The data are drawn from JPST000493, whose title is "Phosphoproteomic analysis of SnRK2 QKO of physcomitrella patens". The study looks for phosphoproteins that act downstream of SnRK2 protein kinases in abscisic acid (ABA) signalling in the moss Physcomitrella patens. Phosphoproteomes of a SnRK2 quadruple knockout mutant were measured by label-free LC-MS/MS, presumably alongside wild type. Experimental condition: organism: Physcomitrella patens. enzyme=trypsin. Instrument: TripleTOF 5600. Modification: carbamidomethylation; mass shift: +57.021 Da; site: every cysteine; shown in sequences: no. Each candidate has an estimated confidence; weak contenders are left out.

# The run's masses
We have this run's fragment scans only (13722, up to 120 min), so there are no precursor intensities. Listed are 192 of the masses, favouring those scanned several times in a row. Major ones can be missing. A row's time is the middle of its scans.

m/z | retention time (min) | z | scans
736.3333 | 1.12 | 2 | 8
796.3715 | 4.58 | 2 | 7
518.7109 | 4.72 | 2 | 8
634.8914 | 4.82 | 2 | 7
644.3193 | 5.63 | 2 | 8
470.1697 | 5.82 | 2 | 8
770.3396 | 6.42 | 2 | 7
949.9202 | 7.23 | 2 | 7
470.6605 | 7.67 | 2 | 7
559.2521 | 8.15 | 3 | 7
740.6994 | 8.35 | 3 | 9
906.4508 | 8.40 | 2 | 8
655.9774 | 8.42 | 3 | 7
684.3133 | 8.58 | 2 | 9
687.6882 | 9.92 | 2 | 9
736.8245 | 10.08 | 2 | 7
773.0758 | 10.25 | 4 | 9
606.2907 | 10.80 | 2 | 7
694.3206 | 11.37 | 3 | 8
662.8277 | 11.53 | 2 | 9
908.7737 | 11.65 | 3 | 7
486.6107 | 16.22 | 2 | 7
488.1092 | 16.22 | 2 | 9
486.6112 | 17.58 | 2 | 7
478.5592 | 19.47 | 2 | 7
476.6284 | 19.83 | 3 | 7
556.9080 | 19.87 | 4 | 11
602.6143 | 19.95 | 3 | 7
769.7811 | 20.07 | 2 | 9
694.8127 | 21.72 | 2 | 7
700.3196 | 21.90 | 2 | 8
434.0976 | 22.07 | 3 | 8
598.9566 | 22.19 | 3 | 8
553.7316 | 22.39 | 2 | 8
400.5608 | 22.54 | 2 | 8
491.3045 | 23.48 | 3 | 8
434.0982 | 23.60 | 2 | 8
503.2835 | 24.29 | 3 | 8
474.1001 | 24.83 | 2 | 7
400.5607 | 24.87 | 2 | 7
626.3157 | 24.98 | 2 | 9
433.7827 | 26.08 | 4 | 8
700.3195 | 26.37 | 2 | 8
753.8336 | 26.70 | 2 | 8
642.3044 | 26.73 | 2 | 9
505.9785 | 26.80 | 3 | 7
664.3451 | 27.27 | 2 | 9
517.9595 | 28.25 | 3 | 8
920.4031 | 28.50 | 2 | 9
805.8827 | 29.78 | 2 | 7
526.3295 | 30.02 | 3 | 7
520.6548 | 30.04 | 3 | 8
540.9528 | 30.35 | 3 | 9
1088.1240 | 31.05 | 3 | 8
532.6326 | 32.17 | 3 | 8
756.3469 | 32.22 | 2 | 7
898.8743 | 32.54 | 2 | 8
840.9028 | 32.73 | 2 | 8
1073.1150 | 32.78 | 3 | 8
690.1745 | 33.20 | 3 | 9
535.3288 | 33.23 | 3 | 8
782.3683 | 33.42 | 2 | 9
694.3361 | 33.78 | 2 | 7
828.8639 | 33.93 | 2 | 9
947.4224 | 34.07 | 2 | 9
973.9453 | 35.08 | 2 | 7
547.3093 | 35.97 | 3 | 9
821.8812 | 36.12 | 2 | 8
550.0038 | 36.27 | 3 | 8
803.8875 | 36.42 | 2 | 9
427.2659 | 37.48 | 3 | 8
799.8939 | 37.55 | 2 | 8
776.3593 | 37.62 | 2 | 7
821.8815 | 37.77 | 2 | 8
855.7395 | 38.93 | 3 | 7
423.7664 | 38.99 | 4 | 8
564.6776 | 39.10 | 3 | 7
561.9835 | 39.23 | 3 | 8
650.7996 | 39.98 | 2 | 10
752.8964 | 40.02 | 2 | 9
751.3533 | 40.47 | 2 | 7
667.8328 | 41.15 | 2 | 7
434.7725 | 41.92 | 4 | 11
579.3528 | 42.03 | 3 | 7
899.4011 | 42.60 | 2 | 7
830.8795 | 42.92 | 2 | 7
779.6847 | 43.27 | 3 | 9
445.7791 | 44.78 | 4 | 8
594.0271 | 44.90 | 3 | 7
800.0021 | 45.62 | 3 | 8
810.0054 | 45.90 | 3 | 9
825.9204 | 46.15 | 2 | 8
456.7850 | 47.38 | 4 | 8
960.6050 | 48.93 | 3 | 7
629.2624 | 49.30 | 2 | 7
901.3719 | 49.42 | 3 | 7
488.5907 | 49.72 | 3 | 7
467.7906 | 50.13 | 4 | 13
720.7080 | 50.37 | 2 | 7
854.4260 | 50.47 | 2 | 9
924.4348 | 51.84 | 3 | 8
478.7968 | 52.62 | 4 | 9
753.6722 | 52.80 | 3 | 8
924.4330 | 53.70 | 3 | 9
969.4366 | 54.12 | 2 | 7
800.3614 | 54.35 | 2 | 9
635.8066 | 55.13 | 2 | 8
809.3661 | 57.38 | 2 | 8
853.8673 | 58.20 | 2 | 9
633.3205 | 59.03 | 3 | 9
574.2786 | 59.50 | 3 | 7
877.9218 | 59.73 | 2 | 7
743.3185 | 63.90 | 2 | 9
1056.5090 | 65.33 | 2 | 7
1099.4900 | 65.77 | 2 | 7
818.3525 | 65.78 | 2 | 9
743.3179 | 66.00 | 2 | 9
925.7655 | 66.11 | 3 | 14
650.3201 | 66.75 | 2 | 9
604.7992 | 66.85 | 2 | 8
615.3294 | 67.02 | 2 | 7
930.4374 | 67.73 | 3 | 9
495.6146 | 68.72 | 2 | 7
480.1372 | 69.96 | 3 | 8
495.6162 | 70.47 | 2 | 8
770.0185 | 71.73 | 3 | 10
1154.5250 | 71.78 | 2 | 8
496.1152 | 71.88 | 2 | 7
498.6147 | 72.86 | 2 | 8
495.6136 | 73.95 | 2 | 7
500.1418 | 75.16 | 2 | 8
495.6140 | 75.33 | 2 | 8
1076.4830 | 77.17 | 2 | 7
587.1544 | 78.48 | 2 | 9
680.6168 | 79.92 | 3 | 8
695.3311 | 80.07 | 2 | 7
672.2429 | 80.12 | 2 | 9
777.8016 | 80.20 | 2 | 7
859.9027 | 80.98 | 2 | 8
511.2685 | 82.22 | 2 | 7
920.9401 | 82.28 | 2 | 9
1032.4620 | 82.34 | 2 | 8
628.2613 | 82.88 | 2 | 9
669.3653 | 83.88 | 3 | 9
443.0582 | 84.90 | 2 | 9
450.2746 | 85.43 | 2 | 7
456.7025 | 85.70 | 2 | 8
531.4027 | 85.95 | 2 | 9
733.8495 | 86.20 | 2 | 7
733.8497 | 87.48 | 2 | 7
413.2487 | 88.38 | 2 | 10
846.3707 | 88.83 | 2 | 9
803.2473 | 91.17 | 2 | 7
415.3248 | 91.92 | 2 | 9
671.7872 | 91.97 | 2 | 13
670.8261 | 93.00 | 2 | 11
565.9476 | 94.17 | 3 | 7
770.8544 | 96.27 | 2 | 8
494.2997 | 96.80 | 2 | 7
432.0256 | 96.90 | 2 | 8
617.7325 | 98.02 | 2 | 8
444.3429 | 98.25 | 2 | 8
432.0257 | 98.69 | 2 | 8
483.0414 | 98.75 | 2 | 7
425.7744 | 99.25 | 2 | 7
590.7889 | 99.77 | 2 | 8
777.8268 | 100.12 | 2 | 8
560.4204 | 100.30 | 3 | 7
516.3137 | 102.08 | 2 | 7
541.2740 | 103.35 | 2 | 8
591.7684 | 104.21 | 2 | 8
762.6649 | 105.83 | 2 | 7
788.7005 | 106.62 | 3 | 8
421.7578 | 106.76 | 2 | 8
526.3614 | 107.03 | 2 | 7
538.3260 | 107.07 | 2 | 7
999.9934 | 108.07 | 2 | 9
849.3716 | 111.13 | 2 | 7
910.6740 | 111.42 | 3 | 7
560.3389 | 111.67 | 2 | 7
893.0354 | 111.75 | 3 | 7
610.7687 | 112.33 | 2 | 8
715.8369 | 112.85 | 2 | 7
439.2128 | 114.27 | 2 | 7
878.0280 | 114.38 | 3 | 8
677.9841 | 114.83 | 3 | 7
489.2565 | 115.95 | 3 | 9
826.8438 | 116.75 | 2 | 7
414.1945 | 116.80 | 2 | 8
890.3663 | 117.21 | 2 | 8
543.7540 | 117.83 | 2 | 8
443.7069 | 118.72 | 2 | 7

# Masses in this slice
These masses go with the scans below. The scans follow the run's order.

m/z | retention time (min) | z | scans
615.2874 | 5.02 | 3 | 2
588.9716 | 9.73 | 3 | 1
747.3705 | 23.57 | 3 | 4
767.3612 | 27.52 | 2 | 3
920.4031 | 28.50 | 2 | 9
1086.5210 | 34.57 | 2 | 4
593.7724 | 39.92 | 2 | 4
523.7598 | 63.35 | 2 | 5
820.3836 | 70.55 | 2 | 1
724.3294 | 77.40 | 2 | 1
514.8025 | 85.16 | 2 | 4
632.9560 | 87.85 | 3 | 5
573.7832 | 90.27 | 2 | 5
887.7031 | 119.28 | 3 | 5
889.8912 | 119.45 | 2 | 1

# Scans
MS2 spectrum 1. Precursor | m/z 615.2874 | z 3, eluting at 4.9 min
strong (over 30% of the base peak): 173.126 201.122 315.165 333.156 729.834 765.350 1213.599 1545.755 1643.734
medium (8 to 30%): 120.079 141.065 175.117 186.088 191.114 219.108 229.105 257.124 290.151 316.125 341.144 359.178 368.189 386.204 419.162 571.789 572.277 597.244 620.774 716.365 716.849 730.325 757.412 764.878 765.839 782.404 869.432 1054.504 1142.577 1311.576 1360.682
Ions assigned: Imm-F (120.079) | a2 (173.126) | y1 (175.117) | NA internal (186.088) | b2 (201.122) | AAN internal (257.124) | AFA internal (290.151) | b3 (315.165) | NAF internal (333.156) | b4-H2O (368.189) | b4 (386.204) | y11-H3PO4^2 (571.789) | y11^2 (620.774) | y14-H3PO4^2 (716.365) | y13^2 (729.834) | y7-H3PO4 (757.412) | y14^2 (765.350) | y11-H3PO4 (1142.577) | y12-H3PO4 (1213.599) | y12 (1311.576) | y13-H3PO4 (1360.682) | y15-H3PO4 (1545.755) | y15 (1643.734)
Assignment: SINAFAANAEQS[+79.9663]ATGRR (60%) or SINAFAANAEQSAT[+79.9663]GRR (30%)
Positional isomers that this scan does not fully resolve.

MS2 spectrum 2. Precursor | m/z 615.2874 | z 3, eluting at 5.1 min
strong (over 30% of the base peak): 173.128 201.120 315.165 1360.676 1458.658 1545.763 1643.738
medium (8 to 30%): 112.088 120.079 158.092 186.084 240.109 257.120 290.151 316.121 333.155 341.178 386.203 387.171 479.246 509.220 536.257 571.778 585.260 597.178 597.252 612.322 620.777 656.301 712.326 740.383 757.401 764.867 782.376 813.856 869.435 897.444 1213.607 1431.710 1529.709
Ions assigned: Imm-R-NH3 (112.088) | Imm-F (120.079) | y1-NH3 (158.092) | a2 (173.128) | b2 (201.120) | AFA internal (290.151) | b3 (315.165) | NAF internal (333.155) | b4 (386.203) | y9-H3PO4^2 (479.246) | y11-H3PO4^2 (571.778) | y10^2 (585.260) | y11^2 (620.777) | y12^2 (656.301) | y7-H3PO4 (757.401) | y15-NH3^2 (813.856) | y12-H3PO4 (1213.607) | y13-H3PO4 (1360.676) | y14-H3PO4 (1431.710) | y13 (1458.658) | y14 (1529.709) | y15-H3PO4 (1545.763) | y15 (1643.738)
Assignment: SINAFAANAEQS[+79.9663]ATGRR (65%) or SINAFAANAEQSAT[+79.9663]GRR (35%)
Positional isomers that this scan does not fully resolve.

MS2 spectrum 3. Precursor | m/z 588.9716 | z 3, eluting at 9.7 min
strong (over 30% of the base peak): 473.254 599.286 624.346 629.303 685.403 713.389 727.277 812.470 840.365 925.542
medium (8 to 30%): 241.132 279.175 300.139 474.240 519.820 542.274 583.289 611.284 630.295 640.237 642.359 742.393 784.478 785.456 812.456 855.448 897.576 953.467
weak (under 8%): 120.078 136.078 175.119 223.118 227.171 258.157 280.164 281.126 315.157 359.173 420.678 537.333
Ions assigned: y1 (175.119) | b2-NH3 (241.132) | b2 (258.157) | y6-H3PO4^2 (315.157) | y3-NH3 (359.173) | y7^2 (420.678) | y4 (473.254) | b10^2 (519.820) | y5-H3PO4 (542.274) | parent-NH3^3 (583.289) | b6-H2O (624.346) | y6-H3PO4 (629.303) | y5 (640.237) | b6 (642.359) | a7 (685.403) | b7 (713.389) | y6 (727.277) | y7-H3PO4 (742.393) | b8 (812.456) | y7 (840.365) | b9 (925.542)
Assignment: TRPVTSAVLLSS[+79.9663]PNSR (95%)

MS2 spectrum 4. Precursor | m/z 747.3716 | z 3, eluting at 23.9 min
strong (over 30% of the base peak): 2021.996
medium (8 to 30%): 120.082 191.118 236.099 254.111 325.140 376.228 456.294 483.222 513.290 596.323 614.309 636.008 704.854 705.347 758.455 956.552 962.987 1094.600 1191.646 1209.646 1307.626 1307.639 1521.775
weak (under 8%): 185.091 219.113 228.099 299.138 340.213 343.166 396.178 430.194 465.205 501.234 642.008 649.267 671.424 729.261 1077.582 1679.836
Ions assigned: Imm-F (120.082) | PS internal (185.091) | a2 (191.118) | b2 (219.113) | PSSAS internal (430.194) | y4 (456.294) | PSSASA internal (501.234) | y10-H3PO4^2 (513.290) | y6 (671.424) | y13^2 (704.854) | y7 (758.455) | y9 (956.552) | y19^2 (962.987) | y12 (1307.639) | y14 (1521.775) | y16 (1679.836) | y20 (2021.996)
Assignment: AFPSSASAITPSS[+79.9663]PTSSKPALR (95%)

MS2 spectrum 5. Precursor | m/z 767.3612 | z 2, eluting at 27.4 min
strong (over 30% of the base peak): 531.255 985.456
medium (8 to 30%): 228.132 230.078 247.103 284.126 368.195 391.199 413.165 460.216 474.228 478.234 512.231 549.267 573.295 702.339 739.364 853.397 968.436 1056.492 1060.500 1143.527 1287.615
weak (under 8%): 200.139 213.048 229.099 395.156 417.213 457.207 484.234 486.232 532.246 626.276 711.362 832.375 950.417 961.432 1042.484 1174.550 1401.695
Ions assigned: a2 (200.139) | b2 (228.132) | y2-NH3 (230.078) | y2 (247.103) | PGE internal (284.126) | b3 (391.199) | PGEE internal (413.165) | y4 (417.213) | y5-NH3 (457.207) | b4-H2O (460.216) | y5 (474.228) | b4 (478.234) | PGEEV internal (512.231) | b5-H2O (531.255) | b5-NH3 (532.246) | b5 (549.267) | y6 (573.295) | y7 (702.339) | b8 (832.375) | b9 (961.432) | y10-NH3 (968.436) | y10 (985.456) | b10-H2O (1042.484) | y11 (1056.492) | b10 (1060.500) | y12 (1143.527) | b12 (1174.550) | b13 (1287.615)
Assignment: NLYSAPGEEVGGINN (99%)

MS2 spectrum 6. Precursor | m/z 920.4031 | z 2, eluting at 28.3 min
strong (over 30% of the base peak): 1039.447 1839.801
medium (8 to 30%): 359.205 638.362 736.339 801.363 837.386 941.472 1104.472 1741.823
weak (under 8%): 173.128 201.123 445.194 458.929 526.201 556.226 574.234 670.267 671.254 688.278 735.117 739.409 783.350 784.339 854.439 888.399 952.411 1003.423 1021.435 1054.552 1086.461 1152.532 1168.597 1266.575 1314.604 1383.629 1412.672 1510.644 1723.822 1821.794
Ions assigned: a2 (173.128) | b2 (201.123) | y3 (359.205) | b4 (445.194) | y4 (526.201) | b5-H2O (556.226) | b5 (574.234) | y6-H3PO4 (638.362) | b6-H2O (670.267) | b6-NH3 (671.254) | b6 (688.278) | y6 (736.339) | y7-H3PO4 (739.409) | b7-H2O (783.350) | b7-NH3 (784.339) | b7 (801.363) | y7 (837.386) | y8-H3PO4 (854.439) | b8 (888.399) | y9-H3PO4 (941.472) | y8 (952.411) | b9 (1003.423) | y9-H2O (1021.435) | y9 (1039.447) | y10-H3PO4 (1054.552) | b10-H2O (1086.461) | b10 (1104.472) | y10 (1152.532) | y11-H3PO4 (1168.597) | y11 (1266.575) | b12 (1314.604) | b13-H3PO4 (1383.629) | y13-H3PO4 (1412.672) | y13 (1510.644) | parent (1839.801)
Assignment: SLEDENISDTPLS[+79.9663]PSR (98%)

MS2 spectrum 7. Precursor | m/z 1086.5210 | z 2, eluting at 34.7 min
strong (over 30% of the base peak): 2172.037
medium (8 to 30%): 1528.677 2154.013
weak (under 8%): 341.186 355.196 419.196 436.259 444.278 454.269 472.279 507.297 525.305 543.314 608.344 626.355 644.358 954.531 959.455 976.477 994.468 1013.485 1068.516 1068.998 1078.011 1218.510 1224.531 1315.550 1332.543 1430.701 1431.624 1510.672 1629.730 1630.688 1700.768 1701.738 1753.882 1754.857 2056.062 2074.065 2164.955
Ions assigned: b4-H2O (355.196) | y4 (419.196) | b5-H2O (454.269) | b5 (472.279) | b6-H2O (525.305) | b6 (543.314) | b7-H2O (626.355) | b7 (644.358) | b10 (954.531) | y9-H2O (976.477) | y19^2 (994.468) | b20^2 (1013.485) | parent-NH3^2 (1078.011) | y11 (1218.510) | y12-NH3 (1315.550) | y12 (1332.543) | y14-H3PO4 (1430.701) | y13 (1431.624) | y14-H2O (1510.672) | y14 (1528.677) | y15 (1629.730) | y16 (1700.768) | b17 (1753.882) | parent (2172.037)
Assignment: LATSVATPVNGS[+79.9663]PLHEVNGTQ (85%)

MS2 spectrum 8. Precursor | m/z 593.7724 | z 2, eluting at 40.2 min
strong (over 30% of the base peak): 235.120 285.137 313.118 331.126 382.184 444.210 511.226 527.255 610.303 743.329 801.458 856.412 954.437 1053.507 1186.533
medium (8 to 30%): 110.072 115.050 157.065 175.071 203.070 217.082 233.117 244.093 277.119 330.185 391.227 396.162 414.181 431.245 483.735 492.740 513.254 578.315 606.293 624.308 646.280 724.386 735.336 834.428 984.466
Ions assigned: Imm-H (110.072) | a2 (175.071) | b2 (203.070) | y2 (233.117) | PH internal (235.120) | DQ internal (244.093) | FE internal (277.119) | HF internal (285.137) | b3-H2O (313.118) | b3 (331.126) | HFE internal (414.181) | b4 (444.210) | y8-H2O^2 (483.735) | y8^2 (492.740) | b9^2 (527.255) | PHFEV internal (610.303) | y5 (646.280) | y6 (743.329) | y7 (856.412) | b8 (954.437) | y8 (984.466) | b9 (1053.507) | parent (1186.533)
Assignment: SDQLPHFEVD (99%)

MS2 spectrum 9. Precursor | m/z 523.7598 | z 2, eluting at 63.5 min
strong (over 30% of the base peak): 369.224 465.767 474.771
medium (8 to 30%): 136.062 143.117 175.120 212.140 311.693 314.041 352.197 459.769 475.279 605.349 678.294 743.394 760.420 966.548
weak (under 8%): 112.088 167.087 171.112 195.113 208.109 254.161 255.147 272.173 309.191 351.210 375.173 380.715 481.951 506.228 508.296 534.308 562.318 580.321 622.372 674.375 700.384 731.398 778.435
Ions assigned: Imm-R-NH3 (112.088) | a2 (143.117) | b2 (171.112) | y1 (175.120) | PP internal (195.113) | y2-H2O (254.161) | y2-NH3 (255.147) | y2 (272.173) | y5^2 (311.693) | y3-NH3 (352.197) | y3 (369.224) | parent-H3PO4^2 (474.771) | y4-NH3 (508.296) | b6-H3PO4 (580.321) | y5-NH3 (605.349) | y5 (622.372) | b6 (678.294) | y7-H3PO4 (778.435)
Assignment: GLSS[+79.9663]PRPPR (85%) or GLS[+79.9663]SPRPPR (10%)
Positional isomers that this scan does not fully resolve.

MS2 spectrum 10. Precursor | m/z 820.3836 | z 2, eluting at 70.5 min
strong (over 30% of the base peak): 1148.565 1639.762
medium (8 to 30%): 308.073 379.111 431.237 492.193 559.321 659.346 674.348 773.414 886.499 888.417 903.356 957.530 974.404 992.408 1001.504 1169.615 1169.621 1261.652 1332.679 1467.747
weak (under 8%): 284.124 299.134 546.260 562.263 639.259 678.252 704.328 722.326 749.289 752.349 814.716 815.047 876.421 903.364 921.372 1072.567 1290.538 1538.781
Ions assigned: b2 (308.073) | b3 (379.111) | y5 (431.237) | b4 (492.193) | y6 (546.260) | b5 (639.259) | y7 (659.346) | b6 (752.349) | y9 (888.417) | y10 (1001.504) | y11 (1148.565) | y12 (1261.652) | y13 (1332.679) | parent (1639.762)
Assignment: M[+15.9949]CALFINDLDAGAGR (99%)

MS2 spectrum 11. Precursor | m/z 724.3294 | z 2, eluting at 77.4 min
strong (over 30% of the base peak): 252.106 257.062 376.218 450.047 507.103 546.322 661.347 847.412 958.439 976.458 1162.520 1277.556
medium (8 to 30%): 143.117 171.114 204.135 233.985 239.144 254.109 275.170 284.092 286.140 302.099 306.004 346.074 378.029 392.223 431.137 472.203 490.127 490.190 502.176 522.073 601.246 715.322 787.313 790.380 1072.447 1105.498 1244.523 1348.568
Ions assigned: a2 (143.117) | b2 (171.114) | y2 (204.135) | y3 (275.170) | b3 (286.140) | DGE internal (302.099) | y4 (376.218) | DGEE internal (431.137) | b5 (472.203) | y6 (546.322) | b6 (601.246) | y7 (661.347) | parent-H2O^2 (715.322) | b8 (787.313) | y8 (790.380) | y9 (847.412) | y10-H2O (958.439) | y10 (976.458) | b11 (1072.447) | y11 (1105.498) | y12 (1162.520) | b13 (1244.523) | y13 (1277.556) | y14 (1348.568)
Assignment: VADGEEGEDGLTAGK (99%)

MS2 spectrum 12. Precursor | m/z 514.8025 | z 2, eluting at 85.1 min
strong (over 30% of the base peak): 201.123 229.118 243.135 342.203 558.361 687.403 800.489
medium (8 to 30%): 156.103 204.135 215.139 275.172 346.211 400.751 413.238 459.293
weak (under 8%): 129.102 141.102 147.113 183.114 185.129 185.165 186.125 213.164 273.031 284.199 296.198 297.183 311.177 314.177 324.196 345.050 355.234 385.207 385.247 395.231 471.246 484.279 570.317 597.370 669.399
Ions assigned: y1-H2O (129.102) | y1 (147.113) | IA internal (185.129) | y2-H2O (186.125) | a2 (201.123) | y2 (204.135) | LE-CO internal (215.139) | b2 (229.118) | LE internal (243.135) | y3 (275.172) | VIA internal (284.199) | b3-H2O (324.196) | b3 (342.203) | y4 (346.211) | VIAA internal (355.234) | y8^2 (400.751) | EVIA internal (413.238) | y5 (459.293) | b4 (471.246) | y6 (558.361) | b5 (570.317) | y7-H2O (669.399) | y7 (687.403) | y8 (800.489)
Assignment: DILEVIAAGK (99%)

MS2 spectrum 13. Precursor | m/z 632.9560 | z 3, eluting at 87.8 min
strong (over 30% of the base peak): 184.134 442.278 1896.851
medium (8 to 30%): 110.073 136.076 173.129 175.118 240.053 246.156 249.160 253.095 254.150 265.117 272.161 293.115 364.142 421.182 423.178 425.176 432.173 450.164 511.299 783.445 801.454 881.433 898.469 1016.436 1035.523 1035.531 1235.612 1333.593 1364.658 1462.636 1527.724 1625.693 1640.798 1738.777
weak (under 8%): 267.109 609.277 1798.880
Ions assigned: Imm-H (110.073) | Imm-Y (136.076) | y1 (175.118) | y2 (246.156) | HD internal (253.095) | b3-H2O (254.150) | YE-CO internal (265.117) | EH internal (267.109) | b3 (272.161) | YE internal (293.115) | y4 (442.278) | y5-H3PO4 (511.299) | y5 (609.277) | y8-H3PO4 (783.445) | y8 (881.433) | y9-H3PO4 (898.469) | b9 (1016.436) | y10-H3PO4 (1035.531) | y12-H3PO4 (1235.612) | y12 (1333.593) | y13-H3PO4 (1364.658) | y13 (1462.636) | y14-H3PO4 (1527.724) | y14 (1625.693) | y15-H3PO4 (1640.798) | y15 (1738.777) | parent (1896.851)
Assignment: ASLYEAEHDGSKS[+79.9663]PVAR (99%)

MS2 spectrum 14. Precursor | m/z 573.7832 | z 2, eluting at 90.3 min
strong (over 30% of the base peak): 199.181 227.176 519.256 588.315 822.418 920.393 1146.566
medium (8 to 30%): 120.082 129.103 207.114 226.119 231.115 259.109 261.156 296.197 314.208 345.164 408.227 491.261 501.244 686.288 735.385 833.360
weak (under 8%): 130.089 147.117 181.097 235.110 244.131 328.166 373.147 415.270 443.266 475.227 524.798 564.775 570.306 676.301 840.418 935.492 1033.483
Ions assigned: Imm-F (120.082) | y1-H2O (129.103) | y1-NH3 (130.089) | a2 (199.181) | SF-CO internal (207.114) | b2 (227.176) | SF internal (235.110) | y2-NH3 (244.131) | y2 (261.156) | b3-H2O (296.197) | b3 (314.208) | y3 (408.227) | b4-H2O (443.266) | y4-H3PO4 (491.261) | parent-H3PO4^2 (524.798) | parent-H2O^2 (564.775) | y5-H3PO4 (588.315) | y5 (686.288) | y6-H3PO4 (735.385) | y7-H3PO4 (822.418) | y6 (833.360) | y7 (920.393) | y8-H3PO4 (935.492) | y8 (1033.483) | parent (1146.566)
Assignment: LLSFPT[+79.9663]FNK (99%)

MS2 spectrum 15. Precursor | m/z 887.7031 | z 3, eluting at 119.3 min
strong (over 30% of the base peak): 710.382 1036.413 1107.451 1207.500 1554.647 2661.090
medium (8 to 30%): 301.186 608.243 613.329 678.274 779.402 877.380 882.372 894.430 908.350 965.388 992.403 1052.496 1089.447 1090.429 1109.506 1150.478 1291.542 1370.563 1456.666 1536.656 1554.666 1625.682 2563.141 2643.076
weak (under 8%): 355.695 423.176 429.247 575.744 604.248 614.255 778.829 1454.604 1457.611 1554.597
Ions assigned: y3 (301.186) | y8^2 (355.695) | b3 (423.176) | y5 (429.247) | y12^2 (575.744) | y13^2 (604.248) | b6 (608.243) | y7 (613.329) | y8 (710.382) | y9-H3PO4 (779.402) | y9 (877.380) | y10-H3PO4 (894.430) | b10 (908.350) | b11 (965.388) | y10 (992.403) | b12 (1036.413) | y12-H3PO4 (1052.496) | b13-H2O (1089.447) | b13-NH3 (1090.429) | b13 (1107.451) | y13-H3PO4 (1109.506) | y12 (1150.478) | y13 (1207.500) | b15 (1291.542) | y14 (1370.563) | b16 (1454.604) | y16-H3PO4 (1456.666) | y15 (1457.611) | y16-H2O (1536.656) | y16 (1554.647) | y17 (1625.682) | parent (2661.090)
Assignment: MYQGGAGGGEGAAPSYGGTDS[+79.9663]PPSGAGPK (99%)

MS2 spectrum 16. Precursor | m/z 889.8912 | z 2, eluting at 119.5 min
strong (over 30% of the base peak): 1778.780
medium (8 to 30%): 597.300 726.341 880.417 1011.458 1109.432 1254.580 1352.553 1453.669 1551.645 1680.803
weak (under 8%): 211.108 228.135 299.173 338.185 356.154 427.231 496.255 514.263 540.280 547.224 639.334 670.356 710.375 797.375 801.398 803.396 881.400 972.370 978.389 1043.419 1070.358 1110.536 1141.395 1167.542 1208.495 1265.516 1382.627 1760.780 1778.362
Ions assigned: b2-NH3 (211.108) | b2 (228.135) | b3 (299.173) | y2 (338.185) | b4 (427.231) | y4 (496.255) | b5 (514.263) | y5 (597.300) | b7 (670.356) | y6 (726.341) | y7 (797.375) | b8 (801.398) | y8-H3PO4 (880.417) | y8 (978.389) | y9-H3PO4 (1011.458) | y9 (1109.432) | y10-H3PO4 (1110.536) | y11-H3PO4 (1167.542) | y10 (1208.495) | y12-H3PO4 (1254.580) | y11 (1265.516) | y12 (1352.553) | y13-H3PO4 (1382.627) | y14-H3PO4 (1453.669) | y14 (1551.645) | parent (1778.780)
Assignment: VQAQSGVMT[+79.9663]AETGTYR (99%)

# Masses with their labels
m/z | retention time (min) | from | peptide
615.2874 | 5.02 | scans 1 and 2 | SINAFAANAEQS[+79.9663]ATGRR (site uncertain)
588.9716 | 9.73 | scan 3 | TRPVTSAVLLSS[+79.9663]PNSR
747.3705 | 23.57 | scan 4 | AFPSSASAITPSS[+79.9663]PTSSKPALR
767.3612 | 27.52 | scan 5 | NLYSAPGEEVGGINN
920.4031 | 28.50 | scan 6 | SLEDENISDTPLS[+79.9663]PSR
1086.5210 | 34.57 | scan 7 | LATSVATPVNGS[+79.9663]PLHEVNGTQ
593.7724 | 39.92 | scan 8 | SDQLPHFEVD
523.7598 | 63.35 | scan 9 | GLSS[+79.9663]PRPPR (site uncertain)
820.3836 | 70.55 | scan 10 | M[+15.9949]CALFINDLDAGAGR
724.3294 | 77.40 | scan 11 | VADGEEGEDGLTAGK
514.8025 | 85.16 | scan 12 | DILEVIAAGK
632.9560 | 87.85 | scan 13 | ASLYEAEHDGSKS[+79.9663]PVAR
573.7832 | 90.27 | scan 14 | LLSFPT[+79.9663]FNK
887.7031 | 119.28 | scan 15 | MYQGGAGGGEGAAPSYGGTDS[+79.9663]PPSGAGPK
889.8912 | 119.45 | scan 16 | VQAQSGVMT[+79.9663]AETGTYR